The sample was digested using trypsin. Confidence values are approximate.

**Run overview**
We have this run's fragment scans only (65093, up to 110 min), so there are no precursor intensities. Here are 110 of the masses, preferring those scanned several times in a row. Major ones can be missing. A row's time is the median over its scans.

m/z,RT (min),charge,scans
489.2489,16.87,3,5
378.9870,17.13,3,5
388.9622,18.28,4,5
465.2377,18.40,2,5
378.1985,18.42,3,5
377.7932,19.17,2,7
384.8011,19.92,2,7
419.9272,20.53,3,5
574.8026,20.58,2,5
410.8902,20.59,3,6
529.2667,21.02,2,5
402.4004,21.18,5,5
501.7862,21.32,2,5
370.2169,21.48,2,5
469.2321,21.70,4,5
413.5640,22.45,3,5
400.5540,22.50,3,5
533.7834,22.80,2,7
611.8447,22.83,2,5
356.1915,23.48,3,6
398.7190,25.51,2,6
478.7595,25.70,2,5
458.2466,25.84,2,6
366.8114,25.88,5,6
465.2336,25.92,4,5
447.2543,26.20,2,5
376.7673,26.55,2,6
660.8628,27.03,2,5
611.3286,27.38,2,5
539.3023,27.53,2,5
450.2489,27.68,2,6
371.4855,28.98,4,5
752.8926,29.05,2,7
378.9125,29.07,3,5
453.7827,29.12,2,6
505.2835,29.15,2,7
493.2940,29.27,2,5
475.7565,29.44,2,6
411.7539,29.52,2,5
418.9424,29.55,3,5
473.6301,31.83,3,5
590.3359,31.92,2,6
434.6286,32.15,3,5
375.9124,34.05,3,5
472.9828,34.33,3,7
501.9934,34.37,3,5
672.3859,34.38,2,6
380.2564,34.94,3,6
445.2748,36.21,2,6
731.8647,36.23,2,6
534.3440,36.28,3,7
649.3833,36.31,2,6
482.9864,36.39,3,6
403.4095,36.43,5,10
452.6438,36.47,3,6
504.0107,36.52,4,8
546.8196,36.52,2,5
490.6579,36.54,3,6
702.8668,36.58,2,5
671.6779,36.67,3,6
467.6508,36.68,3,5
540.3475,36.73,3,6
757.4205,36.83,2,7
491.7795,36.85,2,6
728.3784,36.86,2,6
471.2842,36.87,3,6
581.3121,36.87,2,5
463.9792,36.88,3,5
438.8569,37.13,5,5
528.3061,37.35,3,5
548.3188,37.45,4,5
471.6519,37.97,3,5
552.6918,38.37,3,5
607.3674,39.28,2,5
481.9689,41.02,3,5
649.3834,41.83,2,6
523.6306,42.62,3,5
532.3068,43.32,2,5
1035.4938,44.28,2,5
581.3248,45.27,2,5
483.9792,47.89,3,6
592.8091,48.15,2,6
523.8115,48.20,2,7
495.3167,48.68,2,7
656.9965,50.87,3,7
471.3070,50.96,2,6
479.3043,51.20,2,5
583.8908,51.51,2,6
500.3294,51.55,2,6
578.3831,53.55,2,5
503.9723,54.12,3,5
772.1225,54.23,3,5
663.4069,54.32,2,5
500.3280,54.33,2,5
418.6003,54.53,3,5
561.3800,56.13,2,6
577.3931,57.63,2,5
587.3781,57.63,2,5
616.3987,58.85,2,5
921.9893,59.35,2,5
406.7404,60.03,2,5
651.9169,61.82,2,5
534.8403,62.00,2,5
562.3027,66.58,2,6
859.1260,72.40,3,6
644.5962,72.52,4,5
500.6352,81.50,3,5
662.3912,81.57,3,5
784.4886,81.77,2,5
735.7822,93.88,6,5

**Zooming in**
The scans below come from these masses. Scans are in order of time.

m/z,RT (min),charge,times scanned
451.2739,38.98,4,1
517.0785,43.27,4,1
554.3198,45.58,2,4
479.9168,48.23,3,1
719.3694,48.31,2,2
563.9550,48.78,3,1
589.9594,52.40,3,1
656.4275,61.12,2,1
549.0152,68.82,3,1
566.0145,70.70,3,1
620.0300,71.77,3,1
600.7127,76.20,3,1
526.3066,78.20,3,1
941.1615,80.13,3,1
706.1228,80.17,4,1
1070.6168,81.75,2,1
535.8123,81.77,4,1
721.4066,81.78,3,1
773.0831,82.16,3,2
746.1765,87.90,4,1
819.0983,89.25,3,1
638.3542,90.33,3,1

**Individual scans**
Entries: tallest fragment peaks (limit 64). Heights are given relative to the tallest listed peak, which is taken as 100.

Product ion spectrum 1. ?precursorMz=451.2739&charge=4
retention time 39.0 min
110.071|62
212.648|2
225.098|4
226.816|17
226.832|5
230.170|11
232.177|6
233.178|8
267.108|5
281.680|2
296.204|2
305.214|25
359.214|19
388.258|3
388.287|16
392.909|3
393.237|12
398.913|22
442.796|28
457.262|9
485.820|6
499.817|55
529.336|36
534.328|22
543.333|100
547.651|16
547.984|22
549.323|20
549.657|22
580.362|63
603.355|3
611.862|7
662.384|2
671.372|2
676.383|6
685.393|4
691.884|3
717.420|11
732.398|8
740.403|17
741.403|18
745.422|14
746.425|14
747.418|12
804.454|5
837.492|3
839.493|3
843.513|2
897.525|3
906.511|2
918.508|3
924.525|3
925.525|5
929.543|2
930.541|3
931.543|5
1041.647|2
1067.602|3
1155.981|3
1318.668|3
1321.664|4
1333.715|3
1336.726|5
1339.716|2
Rank 1: (+304.21)-FK(+304.21)NSHEK(+304.21)
Chance of being right: 99%
Marked peaks:
- y2, 580.362
- y3, 717.420
- y3^2, 359.214
- y4, 804.454
- b2^2, 442.796
- b3^2, 499.817
- b4^2, 543.333
- b5^2, 611.862
- b6^2, 676.383
- y2-H2O^2, 281.680
- b4-H2O^2, 534.328
- b5-NH3^2, 603.355
- int. SH, 225.098
- int. HE, 267.108
- immonium H, 110.071
- tag ion, 305.214

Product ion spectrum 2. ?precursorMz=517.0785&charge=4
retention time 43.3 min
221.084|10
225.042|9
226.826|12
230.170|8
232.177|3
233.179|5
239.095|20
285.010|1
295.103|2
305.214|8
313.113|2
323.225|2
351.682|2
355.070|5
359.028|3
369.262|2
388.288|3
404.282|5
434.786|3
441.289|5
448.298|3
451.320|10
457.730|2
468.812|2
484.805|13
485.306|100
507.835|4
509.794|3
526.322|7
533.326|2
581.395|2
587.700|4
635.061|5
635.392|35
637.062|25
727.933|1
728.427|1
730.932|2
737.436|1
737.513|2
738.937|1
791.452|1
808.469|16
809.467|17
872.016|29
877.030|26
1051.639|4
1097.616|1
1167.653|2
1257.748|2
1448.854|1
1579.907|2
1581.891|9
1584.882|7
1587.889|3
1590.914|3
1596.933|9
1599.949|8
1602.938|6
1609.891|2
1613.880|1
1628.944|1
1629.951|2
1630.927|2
Rank 1: (+304.21)-K(+304.21)AGADMK(+304.21)K(+304.21)
Chance of being right: 90%
Marked peaks:
- y1, 451.320
- y3^2, 507.835
- y6, 1257.748
- b1, 737.513
- b1^2, 369.262
- b4^2, 468.812
- b5, 1051.639
- b5^2, 526.322
- tag ion, 305.214

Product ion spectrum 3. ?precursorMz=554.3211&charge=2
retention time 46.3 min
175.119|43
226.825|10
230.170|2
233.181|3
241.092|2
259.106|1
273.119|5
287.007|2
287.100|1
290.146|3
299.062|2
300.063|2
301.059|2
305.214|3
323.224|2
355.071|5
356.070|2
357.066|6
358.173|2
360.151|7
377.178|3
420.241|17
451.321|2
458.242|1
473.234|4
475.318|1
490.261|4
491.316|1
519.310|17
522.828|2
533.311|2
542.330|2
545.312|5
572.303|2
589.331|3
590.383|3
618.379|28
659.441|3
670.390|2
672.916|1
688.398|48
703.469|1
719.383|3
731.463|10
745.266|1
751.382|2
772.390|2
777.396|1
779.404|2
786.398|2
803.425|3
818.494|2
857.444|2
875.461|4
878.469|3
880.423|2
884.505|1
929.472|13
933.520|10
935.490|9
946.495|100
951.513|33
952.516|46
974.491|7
Rank 1: (+304.21)-DVVLSDR
Chance of being right: 85%
Lower-ranked matches: (+304.21)-DVVISDR [10%]
Marked peaks (first sequence):
- y1, 175.119
- y2, 290.146
- y3, 377.178
- y4, 490.261
- y5, 589.331
- y6, 688.398
- b1, 420.241
- b2, 519.310
- b3, 618.379
- b4, 731.463
- b5, 818.494
- b6, 933.520
- y2-NH3, 273.119
- y3-NH3, 360.151
- y4-NH3, 473.234
- y5-NH3, 572.303
- y6-H2O, 670.390
- a2, 491.316
- a3, 590.383
- a4, 703.469
- precursor-H2O^2, 545.312
- tag ion, 305.214

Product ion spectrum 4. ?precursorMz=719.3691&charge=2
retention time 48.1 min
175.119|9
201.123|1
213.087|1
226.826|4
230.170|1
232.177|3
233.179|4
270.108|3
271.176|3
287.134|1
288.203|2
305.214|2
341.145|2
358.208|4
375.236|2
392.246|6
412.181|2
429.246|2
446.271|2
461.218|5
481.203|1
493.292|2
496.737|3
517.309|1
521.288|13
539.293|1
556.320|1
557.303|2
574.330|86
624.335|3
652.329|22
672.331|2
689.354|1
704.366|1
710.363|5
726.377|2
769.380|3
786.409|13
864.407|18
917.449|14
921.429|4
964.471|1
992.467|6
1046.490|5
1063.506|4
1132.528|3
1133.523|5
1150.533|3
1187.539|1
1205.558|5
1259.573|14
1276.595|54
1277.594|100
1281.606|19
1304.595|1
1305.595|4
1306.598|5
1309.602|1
Rank 1: (+304.21)-SEMPDGAASLR
Chance of being right: 99%
Marked peaks:
- y1, 175.119
- y2, 288.203
- y3, 375.236
- y4, 446.271
- y5, 517.309
- y6, 574.330
- y7, 689.354
- y8, 786.409
- y9, 917.449
- y10, 1046.490
- b1, 392.246
- b2, 521.288
- b3, 652.329
- b5, 864.407
- b6, 921.429
- b7, 992.467
- b8, 1063.506
- b9, 1150.533
- y2-NH3, 271.176
- y3-NH3, 358.208
- y4-NH3, 429.246
- y6-H2O, 556.320
- y6-NH3, 557.303
- y7-NH3, 672.331
- y8-NH3, 769.380
- b9-H2O, 1132.528
- a2, 493.292
- a3, 624.335
- a7, 964.471
- precursor-H2O^2, 710.363
- int. SL, 201.123
- int. PD, 213.087
- int. PDG, 270.108
- int. GAAS, 287.134
- int. PDGA, 341.145
- int. PDGAA, 412.181
- tag ion, 305.214

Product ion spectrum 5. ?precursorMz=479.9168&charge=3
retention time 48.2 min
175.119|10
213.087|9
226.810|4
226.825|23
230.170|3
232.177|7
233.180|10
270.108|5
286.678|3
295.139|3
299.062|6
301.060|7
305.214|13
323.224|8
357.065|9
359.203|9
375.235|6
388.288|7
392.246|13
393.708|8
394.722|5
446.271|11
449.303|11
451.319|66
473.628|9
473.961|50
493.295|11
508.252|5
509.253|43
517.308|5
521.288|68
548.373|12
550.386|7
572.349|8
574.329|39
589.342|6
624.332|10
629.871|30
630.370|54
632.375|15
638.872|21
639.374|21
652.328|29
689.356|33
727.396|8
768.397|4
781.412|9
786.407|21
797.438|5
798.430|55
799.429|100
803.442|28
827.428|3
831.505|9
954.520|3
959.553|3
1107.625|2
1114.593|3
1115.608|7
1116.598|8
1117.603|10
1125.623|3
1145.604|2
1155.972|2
Same neutral mass as scan 4, at another charge and at about the same time. The peaks in common include that scan's b3, y1, y3, y4, y5, y6, y7 and y8.
Rank 1: (+304.21)-SEMPDGAASLR
Chance of being right: 99%
Marked peaks:
- y1, 175.119
- y3, 375.235
- y4, 446.271
- y5, 517.308
- y6, 574.329
- y7, 689.356
- y8, 786.407
- y8^2, 393.708
- b1, 392.246
- b2, 521.288
- b3, 652.328
- y8-H2O, 768.397
- a2, 493.295
- a3, 624.332
- int. PDG, 270.108
- tag ion, 305.214

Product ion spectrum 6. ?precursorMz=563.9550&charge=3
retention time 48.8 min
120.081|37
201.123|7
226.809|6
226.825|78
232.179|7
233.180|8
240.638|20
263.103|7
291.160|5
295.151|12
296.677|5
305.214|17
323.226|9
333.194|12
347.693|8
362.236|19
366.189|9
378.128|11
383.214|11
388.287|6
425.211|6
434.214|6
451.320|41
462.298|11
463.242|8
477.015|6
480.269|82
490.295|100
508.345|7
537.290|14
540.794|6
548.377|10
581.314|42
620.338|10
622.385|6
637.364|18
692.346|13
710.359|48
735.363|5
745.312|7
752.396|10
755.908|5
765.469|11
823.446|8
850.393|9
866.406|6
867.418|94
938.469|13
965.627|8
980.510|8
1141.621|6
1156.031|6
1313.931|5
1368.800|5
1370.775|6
Rank 1: (+304.21)-GQFDDLETPAHR
Chance of being right: 99%
Marked peaks:
- y3, 383.214
- y4, 480.269
- y4^2, 240.638
- y5, 581.314
- y5^2, 291.160
- y6, 710.359
- y7, 823.446
- y8, 938.469
- b1, 362.236
- b2, 490.295
- b3, 637.364
- b4, 752.396
- b5, 867.418
- b6, 980.510
- y2-NH3, 295.151
- y3-NH3, 366.189
- y4-NH3, 463.242
- y6-H2O, 692.346
- b3-NH3, 620.338
- b4-NH3, 735.363
- b5-NH3, 850.393
- a2, 462.298
- int. FD, 263.103
- int. FDD, 378.128
- immonium F, 120.081
- tag ion, 305.214

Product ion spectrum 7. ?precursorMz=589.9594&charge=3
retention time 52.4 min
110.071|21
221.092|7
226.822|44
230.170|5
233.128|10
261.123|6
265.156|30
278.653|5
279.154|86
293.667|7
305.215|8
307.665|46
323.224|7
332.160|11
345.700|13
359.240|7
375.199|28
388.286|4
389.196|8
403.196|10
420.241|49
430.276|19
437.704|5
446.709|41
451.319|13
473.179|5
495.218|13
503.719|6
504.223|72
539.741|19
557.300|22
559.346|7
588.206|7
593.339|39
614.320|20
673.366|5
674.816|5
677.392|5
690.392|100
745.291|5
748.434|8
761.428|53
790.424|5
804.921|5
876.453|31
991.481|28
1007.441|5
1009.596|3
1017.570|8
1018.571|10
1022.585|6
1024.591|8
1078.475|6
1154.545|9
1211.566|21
Rank 1: (+304.21)-N(+0.98)HGYDDAPYAALR
Chance of being right: 99%
Marked peaks:
- y3, 359.240
- y4, 430.276
- y5, 593.339
- y6, 690.392
- y6^2, 345.700
- y7, 761.428
- y8, 876.453
- y9, 991.481
- y10, 1154.545
- y11, 1211.566
- y12^2, 674.816
- b1, 420.241
- b2, 557.300
- b2^2, 279.154
- b3, 614.320
- b3^2, 307.665
- b4^2, 389.196
- b5^2, 446.709
- b6, 1007.441
- b6^2, 504.223
- b7, 1078.475
- b7^2, 539.741
- y6-NH3, 673.366
- b5-H2O^2, 437.704
- b6-H2O^2, 495.218
- int. GY, 221.092
- int. PY-CO, 233.128
- int. PY, 261.123
- int. APY, 332.160
- int. APYA, 403.196
- int. HGYD, 473.179
- immonium H, 110.071
- tag ion, 305.215

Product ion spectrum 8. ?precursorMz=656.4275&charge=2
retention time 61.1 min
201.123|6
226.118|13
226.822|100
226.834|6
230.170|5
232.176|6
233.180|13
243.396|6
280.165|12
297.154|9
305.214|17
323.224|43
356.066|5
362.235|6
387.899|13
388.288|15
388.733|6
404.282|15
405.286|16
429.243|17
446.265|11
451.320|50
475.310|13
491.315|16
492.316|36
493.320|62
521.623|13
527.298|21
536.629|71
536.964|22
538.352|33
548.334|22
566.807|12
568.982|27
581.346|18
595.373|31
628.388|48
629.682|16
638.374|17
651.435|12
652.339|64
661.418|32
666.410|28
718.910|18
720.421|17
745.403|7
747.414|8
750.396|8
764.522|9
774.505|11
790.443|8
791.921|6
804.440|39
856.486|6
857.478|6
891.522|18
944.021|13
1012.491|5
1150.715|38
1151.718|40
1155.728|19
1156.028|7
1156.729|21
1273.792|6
Rank 1: (+304.21)-GSVLLSK(+304.21)
Chance of being right: 90%
Marked peaks:
- y1, 451.320
- y2, 538.352
- y3, 651.435
- y4, 764.522
- b1, 362.235
- b3, 548.334
- b4, 661.418
- b5, 774.505
- tag ion, 305.214

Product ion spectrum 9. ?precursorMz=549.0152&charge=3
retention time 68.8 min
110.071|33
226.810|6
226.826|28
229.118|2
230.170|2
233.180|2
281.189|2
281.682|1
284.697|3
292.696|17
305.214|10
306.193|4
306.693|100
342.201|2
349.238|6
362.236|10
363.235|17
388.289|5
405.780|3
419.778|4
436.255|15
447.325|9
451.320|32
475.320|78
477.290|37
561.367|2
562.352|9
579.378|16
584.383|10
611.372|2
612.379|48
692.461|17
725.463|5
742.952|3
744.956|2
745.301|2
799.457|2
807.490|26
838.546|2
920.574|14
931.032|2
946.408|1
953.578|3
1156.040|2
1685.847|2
Rank 1: (+304.21)-GIHIIDLQK(+304.21)
Chance of being right: 99%
Marked peaks:
- y1, 451.320
- y2, 579.378
- y3, 692.461
- y4, 807.490
- y5, 920.574
- b1, 362.236
- b2, 475.320
- b3, 612.379
- b3^2, 306.693
- b4, 725.463
- b4^2, 363.235
- b5, 838.546
- b5^2, 419.778
- b6, 953.578
- b6^2, 477.290
- y2-H2O, 561.367
- y2-NH3, 562.352
- y2-NH3^2, 281.682
- a2, 447.325
- a3, 584.383
- int. ID, 229.118
- int. IID, 342.201
- immonium H, 110.071
- tag ion, 305.214

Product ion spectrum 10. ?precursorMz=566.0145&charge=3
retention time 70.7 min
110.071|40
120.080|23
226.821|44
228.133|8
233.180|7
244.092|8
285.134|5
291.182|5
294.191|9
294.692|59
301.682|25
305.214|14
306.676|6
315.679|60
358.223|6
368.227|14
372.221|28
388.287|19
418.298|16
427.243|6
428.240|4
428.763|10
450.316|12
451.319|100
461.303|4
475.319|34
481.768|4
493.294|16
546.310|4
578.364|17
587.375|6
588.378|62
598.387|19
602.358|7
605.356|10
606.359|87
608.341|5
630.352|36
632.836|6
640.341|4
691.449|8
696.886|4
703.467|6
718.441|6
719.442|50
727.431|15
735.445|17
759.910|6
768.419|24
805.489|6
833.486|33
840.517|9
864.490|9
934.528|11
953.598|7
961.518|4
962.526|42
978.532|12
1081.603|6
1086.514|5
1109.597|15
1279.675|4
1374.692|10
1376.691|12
Rank 1: (+304.21)-TSHILIEFK(+304.21)
Chance of being right: 99%
Marked peaks:
- y1, 451.319
- y2, 598.387
- y3, 727.431
- y4, 840.517
- y5, 953.598
- b2, 493.294
- b3, 630.352
- b3^2, 315.679
- b4^2, 372.221
- b5^2, 428.763
- y2-NH3^2, 291.182
- b3-H2O^2, 306.676
- a3, 602.358
- immonium H, 110.071
- immonium F, 120.080
- tag ion, 305.214

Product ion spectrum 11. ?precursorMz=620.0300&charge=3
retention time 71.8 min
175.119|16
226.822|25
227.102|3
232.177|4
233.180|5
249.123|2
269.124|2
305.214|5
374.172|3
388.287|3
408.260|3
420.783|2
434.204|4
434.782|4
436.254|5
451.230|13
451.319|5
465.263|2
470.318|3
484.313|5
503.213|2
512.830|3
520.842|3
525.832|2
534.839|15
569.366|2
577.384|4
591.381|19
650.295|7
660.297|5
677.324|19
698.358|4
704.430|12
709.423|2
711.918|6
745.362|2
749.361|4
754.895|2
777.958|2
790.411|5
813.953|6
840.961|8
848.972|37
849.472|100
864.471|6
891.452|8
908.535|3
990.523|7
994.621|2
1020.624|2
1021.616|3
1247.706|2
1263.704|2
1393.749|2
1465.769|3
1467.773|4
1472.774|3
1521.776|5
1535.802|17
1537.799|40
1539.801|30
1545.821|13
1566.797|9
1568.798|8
Rank 1: (+304.21)-MK(+304.21)VTLPEFER
Chance of being right: 99%
Marked peaks:
- y1, 175.119
- y3, 451.230
- y5, 677.324
- y6, 790.411
- y7, 891.452
- y8, 990.523
- y9^2, 711.918
- b1, 436.254
- b2^2, 434.782
- b3^2, 484.313
- b4^2, 534.839
- b5^2, 591.381
- b7^2, 704.430
- b8^2, 777.958
- y3-NH3, 434.204
- y5-NH3, 660.297
- b4-H2O^2, 525.832
- a1, 408.260
- int. PEF, 374.172
- int. PEFE, 503.213
- tag ion, 305.214

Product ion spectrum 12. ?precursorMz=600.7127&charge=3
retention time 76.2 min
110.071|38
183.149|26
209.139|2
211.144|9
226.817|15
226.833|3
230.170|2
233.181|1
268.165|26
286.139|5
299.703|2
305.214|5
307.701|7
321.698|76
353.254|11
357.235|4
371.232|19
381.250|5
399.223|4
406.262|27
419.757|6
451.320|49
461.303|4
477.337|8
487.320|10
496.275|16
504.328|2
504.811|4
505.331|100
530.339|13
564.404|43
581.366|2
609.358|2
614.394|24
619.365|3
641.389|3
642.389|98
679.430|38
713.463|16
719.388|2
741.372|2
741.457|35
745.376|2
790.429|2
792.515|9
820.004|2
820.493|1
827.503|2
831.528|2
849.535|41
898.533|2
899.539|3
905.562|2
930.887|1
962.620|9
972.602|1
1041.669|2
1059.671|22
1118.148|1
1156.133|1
Rank 1: (+304.21)-TVHVPLGLDLK(+304.21)
Chance of being right: 99%
Marked peaks:
- y1, 451.320
- y2, 564.404
- y3, 679.430
- y4, 792.515
- y5, 849.535
- y6, 962.620
- y7, 1059.671
- y7^2, 530.339
- b1, 406.262
- b2, 505.331
- b3, 642.389
- b3^2, 321.698
- b4, 741.457
- b4^2, 371.232
- b5^2, 419.757
- b7^2, 504.811
- y5-H2O, 831.528
- y7-H2O, 1041.669
- b2-H2O, 487.320
- b5-H2O, 820.493
- a2, 477.337
- a3, 614.394
- a4, 713.463
- int. PL-CO, 183.149
- int. PL, 211.144
- int. PLG, 268.165
- int. GLD, 286.139
- int. PLGL, 381.250
- int. LGLD, 399.223
- int. PLGLD, 496.275
- int. PLGLDL, 609.358
- immonium H, 110.071
- tag ion, 305.214

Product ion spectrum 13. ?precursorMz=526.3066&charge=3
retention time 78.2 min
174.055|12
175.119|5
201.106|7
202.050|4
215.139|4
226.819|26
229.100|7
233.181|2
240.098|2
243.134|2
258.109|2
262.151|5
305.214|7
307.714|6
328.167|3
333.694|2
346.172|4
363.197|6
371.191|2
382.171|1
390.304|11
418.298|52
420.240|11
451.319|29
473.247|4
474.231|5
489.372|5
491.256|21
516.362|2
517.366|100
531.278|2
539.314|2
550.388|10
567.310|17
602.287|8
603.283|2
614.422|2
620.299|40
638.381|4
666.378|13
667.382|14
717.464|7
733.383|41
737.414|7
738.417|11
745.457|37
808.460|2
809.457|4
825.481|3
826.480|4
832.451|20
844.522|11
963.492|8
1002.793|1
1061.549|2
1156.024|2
Rank 1: (+304.21)-LVPMVIEQTSR
Chance of being right: 99%
Marked peaks:
- y1, 175.119
- y2, 262.151
- y3, 363.197
- y4, 491.256
- y5, 620.299
- y6, 733.383
- y7, 832.451
- y8, 963.492
- b1, 418.298
- b2, 517.366
- b3, 614.422
- b4, 745.457
- b5, 844.522
- y3-NH3, 346.172
- y4-H2O, 473.247
- y4-NH3, 474.231
- y5-H2O, 602.287
- a1, 390.304
- a2, 489.372
- a4, 717.464
- int. PM-CO, 201.106
- int. IE-CO, 215.139
- int. PM, 229.100
- int. EQ-H2O, 240.098
- int. IE, 243.134
- int. EQ, 258.109
- int. VPM, 328.167
- int. IEQ, 371.191
- tag ion, 305.214

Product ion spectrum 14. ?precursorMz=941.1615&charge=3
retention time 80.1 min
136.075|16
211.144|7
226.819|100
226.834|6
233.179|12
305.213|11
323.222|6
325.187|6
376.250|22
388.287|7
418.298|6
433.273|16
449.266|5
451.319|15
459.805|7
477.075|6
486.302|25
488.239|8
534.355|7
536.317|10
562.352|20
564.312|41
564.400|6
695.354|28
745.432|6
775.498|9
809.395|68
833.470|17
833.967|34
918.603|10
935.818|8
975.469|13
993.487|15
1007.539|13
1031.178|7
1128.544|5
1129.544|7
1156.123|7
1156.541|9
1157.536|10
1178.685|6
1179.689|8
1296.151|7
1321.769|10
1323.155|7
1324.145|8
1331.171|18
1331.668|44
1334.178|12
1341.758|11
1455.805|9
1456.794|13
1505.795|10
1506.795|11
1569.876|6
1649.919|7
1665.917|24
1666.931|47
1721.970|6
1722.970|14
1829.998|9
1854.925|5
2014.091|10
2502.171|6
Rank 1: (+304.21)-AGMMNPSYPLNYMEK(+304.21)PLTR
Chance of being right: 99%
Marked peaks:
- y4, 486.302
- y5, 918.603
- y5^2, 459.805
- y7, 1178.685
- y8, 1341.758
- y9, 1455.805
- y11, 1665.917
- y11^2, 833.470
- b1, 376.250
- b2, 433.273
- b3, 564.312
- b4, 695.354
- b5, 809.395
- b7, 993.487
- b8, 1156.541
- b7-H2O, 975.469
- a3, 536.317
- a8, 1128.544
- int. PLN, 325.187
- immonium Y, 136.075
- tag ion, 305.213
- y11^2 iso1, 833.967
- a8 iso1, 1129.544
- b8 iso1, 1157.536
- y7 iso1, 1179.689
- y11 iso1, 1666.931

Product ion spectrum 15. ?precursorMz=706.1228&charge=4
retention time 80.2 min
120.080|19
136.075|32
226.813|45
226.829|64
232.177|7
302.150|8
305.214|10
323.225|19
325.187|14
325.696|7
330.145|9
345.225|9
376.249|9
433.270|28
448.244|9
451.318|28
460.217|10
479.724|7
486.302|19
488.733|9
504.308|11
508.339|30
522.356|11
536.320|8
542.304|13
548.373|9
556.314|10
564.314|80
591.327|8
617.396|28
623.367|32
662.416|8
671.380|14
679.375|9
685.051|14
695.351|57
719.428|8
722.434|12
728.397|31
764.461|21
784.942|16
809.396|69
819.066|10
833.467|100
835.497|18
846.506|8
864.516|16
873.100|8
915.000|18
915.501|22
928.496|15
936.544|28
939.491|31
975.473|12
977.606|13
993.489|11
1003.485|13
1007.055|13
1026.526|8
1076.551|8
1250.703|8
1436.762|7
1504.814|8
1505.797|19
Same neutral mass as scan 14, at another charge and at about the same time. The peaks in common include that scan's b1, b2, b3, b4, b5, b7, y4 and y11^2.
Rank 1: (+304.21)-AGMMNPSYPLNYMEK(+304.21)PLTR
Chance of being right: 99%
Marked peaks:
- y4, 486.302
- y8^2, 671.380
- y9^2, 728.397
- y10^2, 784.942
- y11^2, 833.467
- y12^2, 915.000
- y14^2, 1007.055
- b1, 376.249
- b2, 433.270
- b3, 564.314
- b4, 695.351
- b5, 809.396
- b7, 993.489
- b7-H2O, 975.473
- a3, 536.320
- int. PLN, 325.187
- immonium Y, 136.075
- tag ion, 305.214
- y12^2 iso1, 915.501

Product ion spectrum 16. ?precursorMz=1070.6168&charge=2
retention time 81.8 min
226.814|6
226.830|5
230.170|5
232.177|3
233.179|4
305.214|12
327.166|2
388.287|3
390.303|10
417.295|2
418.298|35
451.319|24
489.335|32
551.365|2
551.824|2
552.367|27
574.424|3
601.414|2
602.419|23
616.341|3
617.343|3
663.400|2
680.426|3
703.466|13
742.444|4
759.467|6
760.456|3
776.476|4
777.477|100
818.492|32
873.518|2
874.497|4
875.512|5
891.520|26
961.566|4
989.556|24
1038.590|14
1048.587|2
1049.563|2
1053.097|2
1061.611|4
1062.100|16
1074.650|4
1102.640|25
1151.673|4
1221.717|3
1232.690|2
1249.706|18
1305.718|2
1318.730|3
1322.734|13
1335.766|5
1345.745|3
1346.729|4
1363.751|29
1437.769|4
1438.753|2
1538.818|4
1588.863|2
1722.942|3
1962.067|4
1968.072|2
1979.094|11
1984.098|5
Rank 1: (+304.21)-LALTDGNLFNPQTK(+304.21)
Chance of being right: 99%
Marked peaks:
- y1, 451.319
- y2, 552.367
- y3, 680.426
- y4, 777.477
- y5, 891.520
- y6, 1038.590
- y7, 1151.673
- y9, 1322.734
- y10, 1437.769
- y11, 1538.818
- y13, 1722.942
- b1, 418.298
- b2, 489.335
- b3, 602.419
- b4, 703.466
- b5, 818.492
- b6, 875.512
- b7, 989.556
- b8, 1102.640
- b9, 1249.706
- b10, 1363.751
- b12, 1588.863
- y3-NH3, 663.400
- y4-H2O, 759.467
- y4-NH3, 760.456
- y5-NH3, 874.497
- y9-NH3, 1305.718
- b9-NH3, 1232.690
- b10-H2O, 1345.745
- b10-NH3, 1346.729
- a1, 390.303
- a3, 574.424
- a7, 961.566
- a8, 1074.650
- a9, 1221.717
- precursor-H2O^2, 1061.611
- precursor-NH3^2, 1062.100
- int. PQT, 327.166
- tag ion, 305.214

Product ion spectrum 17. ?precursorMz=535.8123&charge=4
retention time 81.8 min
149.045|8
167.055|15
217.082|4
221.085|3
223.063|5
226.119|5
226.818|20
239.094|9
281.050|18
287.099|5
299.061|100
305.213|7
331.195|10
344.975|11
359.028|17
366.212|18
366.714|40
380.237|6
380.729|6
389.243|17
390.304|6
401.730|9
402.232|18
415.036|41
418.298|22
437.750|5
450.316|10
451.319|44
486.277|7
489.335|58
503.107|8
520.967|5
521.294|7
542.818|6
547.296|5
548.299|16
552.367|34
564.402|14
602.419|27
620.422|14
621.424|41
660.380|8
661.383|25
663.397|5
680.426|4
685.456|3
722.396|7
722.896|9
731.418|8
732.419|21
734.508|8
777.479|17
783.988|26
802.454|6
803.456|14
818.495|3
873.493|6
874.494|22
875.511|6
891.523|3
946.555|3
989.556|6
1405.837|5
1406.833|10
Same neutral mass as scan 16, in a different charge state and at about the same time. Recurring here: that scan's b5, b6, b7, y1, y2, y3, y4 and y5.
Rank 1: (+304.21)-LALTDGNLFNPQTK(+304.21)
Chance of being right: 99%
Marked peaks:
- y1, 451.319
- y2, 552.367
- y3, 680.426
- y4, 777.479
- y4^2, 389.243
- y5, 891.523
- b1, 418.298
- b2, 489.335
- b3, 602.419
- b5, 818.495
- b6, 875.511
- b7, 989.556
- y3-NH3, 663.397
- y4-H2O^2, 380.237
- y4-NH3^2, 380.729
- y5-NH3, 874.494
- y5-NH3^2, 437.750
- b4-H2O, 685.456
- a1, 390.304
- int. DGN, 287.099
- tag ion, 305.213

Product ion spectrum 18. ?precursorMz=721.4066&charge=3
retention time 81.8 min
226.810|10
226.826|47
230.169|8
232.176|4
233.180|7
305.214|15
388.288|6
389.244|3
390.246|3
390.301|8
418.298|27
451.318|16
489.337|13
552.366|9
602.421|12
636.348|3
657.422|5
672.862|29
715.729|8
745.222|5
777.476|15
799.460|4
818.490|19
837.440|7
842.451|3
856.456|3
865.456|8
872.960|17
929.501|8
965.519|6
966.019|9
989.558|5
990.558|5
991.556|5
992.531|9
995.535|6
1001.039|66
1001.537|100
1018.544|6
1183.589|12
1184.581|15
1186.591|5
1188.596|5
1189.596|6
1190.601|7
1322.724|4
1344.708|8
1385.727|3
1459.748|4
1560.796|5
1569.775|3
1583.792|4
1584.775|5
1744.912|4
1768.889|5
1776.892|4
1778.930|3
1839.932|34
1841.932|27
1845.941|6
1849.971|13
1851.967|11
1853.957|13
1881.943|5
Rank 1: unassigned

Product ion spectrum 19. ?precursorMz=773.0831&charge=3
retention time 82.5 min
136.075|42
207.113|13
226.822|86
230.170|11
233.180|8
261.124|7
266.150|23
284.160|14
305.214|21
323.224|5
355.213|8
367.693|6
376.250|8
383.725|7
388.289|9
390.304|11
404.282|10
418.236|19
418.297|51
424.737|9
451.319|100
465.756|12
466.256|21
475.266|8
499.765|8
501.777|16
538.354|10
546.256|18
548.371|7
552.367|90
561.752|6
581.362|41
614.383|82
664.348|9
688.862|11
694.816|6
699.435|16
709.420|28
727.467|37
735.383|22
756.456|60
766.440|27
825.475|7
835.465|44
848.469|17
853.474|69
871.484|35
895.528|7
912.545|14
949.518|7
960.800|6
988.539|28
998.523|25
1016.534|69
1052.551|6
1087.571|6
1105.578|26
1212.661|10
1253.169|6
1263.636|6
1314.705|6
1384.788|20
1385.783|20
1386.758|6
Rank 1: (+304.21)-IYQGSYPVSFDGFTK(+304.21)
Chance of being right: 99%
Marked peaks:
- y1, 451.319
- y2, 552.367
- y3, 699.435
- y4, 756.456
- y5, 871.484
- y7, 1105.578
- b1, 418.297
- b2, 581.362
- b3, 709.420
- b4, 766.440
- b5, 853.474
- b6, 1016.534
- b8, 1212.661
- y7-H2O, 1087.571
- b5-H2O, 835.465
- b6-H2O, 998.523
- a1, 390.304
- a5, 825.475
- a6, 988.539
- int. YP, 261.124
- int. PVS-H2O, 266.150
- int. PVS, 284.160
- int. PVSFD, 546.256
- immonium Y, 136.075
- tag ion, 305.214

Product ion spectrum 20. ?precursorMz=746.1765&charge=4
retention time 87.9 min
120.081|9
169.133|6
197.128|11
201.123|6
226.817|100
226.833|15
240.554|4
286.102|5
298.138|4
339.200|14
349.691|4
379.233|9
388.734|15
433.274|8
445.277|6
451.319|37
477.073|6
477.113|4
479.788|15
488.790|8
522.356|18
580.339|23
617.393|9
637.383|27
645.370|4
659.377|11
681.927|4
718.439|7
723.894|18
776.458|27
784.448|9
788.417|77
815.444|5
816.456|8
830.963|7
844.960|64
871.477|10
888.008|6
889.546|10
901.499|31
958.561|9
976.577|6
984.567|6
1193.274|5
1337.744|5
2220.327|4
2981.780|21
Rank 1: (+304.21)-K(+304.21)MFSNTEELLPVISFN(+0.98)AK(+304.21)
Chance of being right: 99%
Marked peaks:
- y1, 451.319
- y2, 522.356
- y3, 637.383
- y4, 784.448
- y5, 871.477
- y6, 984.567
- b6^2, 659.377
- b7^2, 723.894
- b8^2, 788.417
- b9^2, 844.960
- b10^2, 901.499
- int. PV-CO, 169.133
- int. PV, 197.128
- int. IS, 201.123
- immonium F, 120.081

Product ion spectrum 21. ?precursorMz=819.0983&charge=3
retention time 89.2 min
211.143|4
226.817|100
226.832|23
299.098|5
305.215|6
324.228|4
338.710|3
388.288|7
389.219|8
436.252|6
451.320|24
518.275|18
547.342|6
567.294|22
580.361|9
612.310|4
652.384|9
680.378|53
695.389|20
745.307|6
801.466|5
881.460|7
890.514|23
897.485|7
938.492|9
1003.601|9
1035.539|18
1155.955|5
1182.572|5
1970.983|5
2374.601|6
Rank 1: (+304.21)-MMLPILNDSTPGWDEK(+304.21)
Chance of being right: 99%
Marked peaks:
- y1, 451.320
- y2, 580.361
- y3, 695.389
- y4, 881.460
- y5, 938.492
- y6, 1035.539
- y6^2, 518.275
- y8^2, 612.310
- b1, 436.252
- b2, 567.294
- b3, 680.378
- b5, 890.514
- b6, 1003.601
- a3, 652.384
- int. LP, 211.143
- int. LPI, 324.228
- tag ion, 305.215

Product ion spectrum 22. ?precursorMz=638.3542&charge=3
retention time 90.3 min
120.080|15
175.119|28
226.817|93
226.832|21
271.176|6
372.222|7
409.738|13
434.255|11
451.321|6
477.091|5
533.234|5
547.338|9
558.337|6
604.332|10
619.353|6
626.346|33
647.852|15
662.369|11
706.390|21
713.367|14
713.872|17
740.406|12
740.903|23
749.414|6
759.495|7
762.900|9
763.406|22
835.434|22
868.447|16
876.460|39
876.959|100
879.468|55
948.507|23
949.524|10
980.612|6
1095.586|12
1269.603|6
Rank 1: (+304.21)-ELDRFIESMVTIR
Chance of being right: 99%
Marked peaks:
- y1, 175.119
- y5, 619.353
- y6, 706.390
- y7, 835.434
- y8, 948.507
- y9, 1095.586
- y10^2, 626.346
- y12^2, 740.406
- b1, 434.255
- b2, 547.338
- b3, 662.369
- b4^2, 409.738
- b7^2, 604.332
- b8^2, 647.852
- b9^2, 713.367
- b10^2, 762.900
- y2-NH3, 271.176
- y3-NH3, 372.222
- immonium F, 120.080
- b9^2 iso1, 713.872

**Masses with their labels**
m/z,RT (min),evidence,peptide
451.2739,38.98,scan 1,(+304.21)-FK(+304.21)NSHEK(+304.21)
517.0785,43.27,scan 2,(+304.21)-K(+304.21)AGADMK(+304.21)K(+304.21)
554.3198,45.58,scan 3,(+304.21)-DVVLSDR
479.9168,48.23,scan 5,(+304.21)-SEMPDGAASLR
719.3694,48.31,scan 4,(+304.21)-SEMPDGAASLR
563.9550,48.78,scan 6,(+304.21)-GQFDDLETPAHR
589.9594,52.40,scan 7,(+304.21)-N(+0.98)HGYDDAPYAALR
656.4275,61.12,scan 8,(+304.21)-GSVLLSK(+304.21)
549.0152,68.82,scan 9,(+304.21)-GIHIIDLQK(+304.21)
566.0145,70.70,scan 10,(+304.21)-TSHILIEFK(+304.21)
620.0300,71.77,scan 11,(+304.21)-MK(+304.21)VTLPEFER
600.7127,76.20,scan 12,(+304.21)-TVHVPLGLDLK(+304.21)
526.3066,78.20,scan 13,(+304.21)-LVPMVIEQTSR
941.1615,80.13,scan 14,(+304.21)-AGMMNPSYPLNYMEK(+304.21)PLTR
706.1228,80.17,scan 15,(+304.21)-AGMMNPSYPLNYMEK(+304.21)PLTR
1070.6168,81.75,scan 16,(+304.21)-LALTDGNLFNPQTK(+304.21)
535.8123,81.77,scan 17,(+304.21)-LALTDGNLFNPQTK(+304.21)
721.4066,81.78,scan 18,unlabelled
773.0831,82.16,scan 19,(+304.21)-IYQGSYPVSFDGFTK(+304.21)
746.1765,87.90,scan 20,(+304.21)-K(+304.21)MFSNTEELLPVISFN(+0.98)AK(+304.21)
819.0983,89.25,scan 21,(+304.21)-MMLPILNDSTPGWDEK(+304.21)
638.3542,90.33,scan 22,(+304.21)-ELDRFIESMVTIR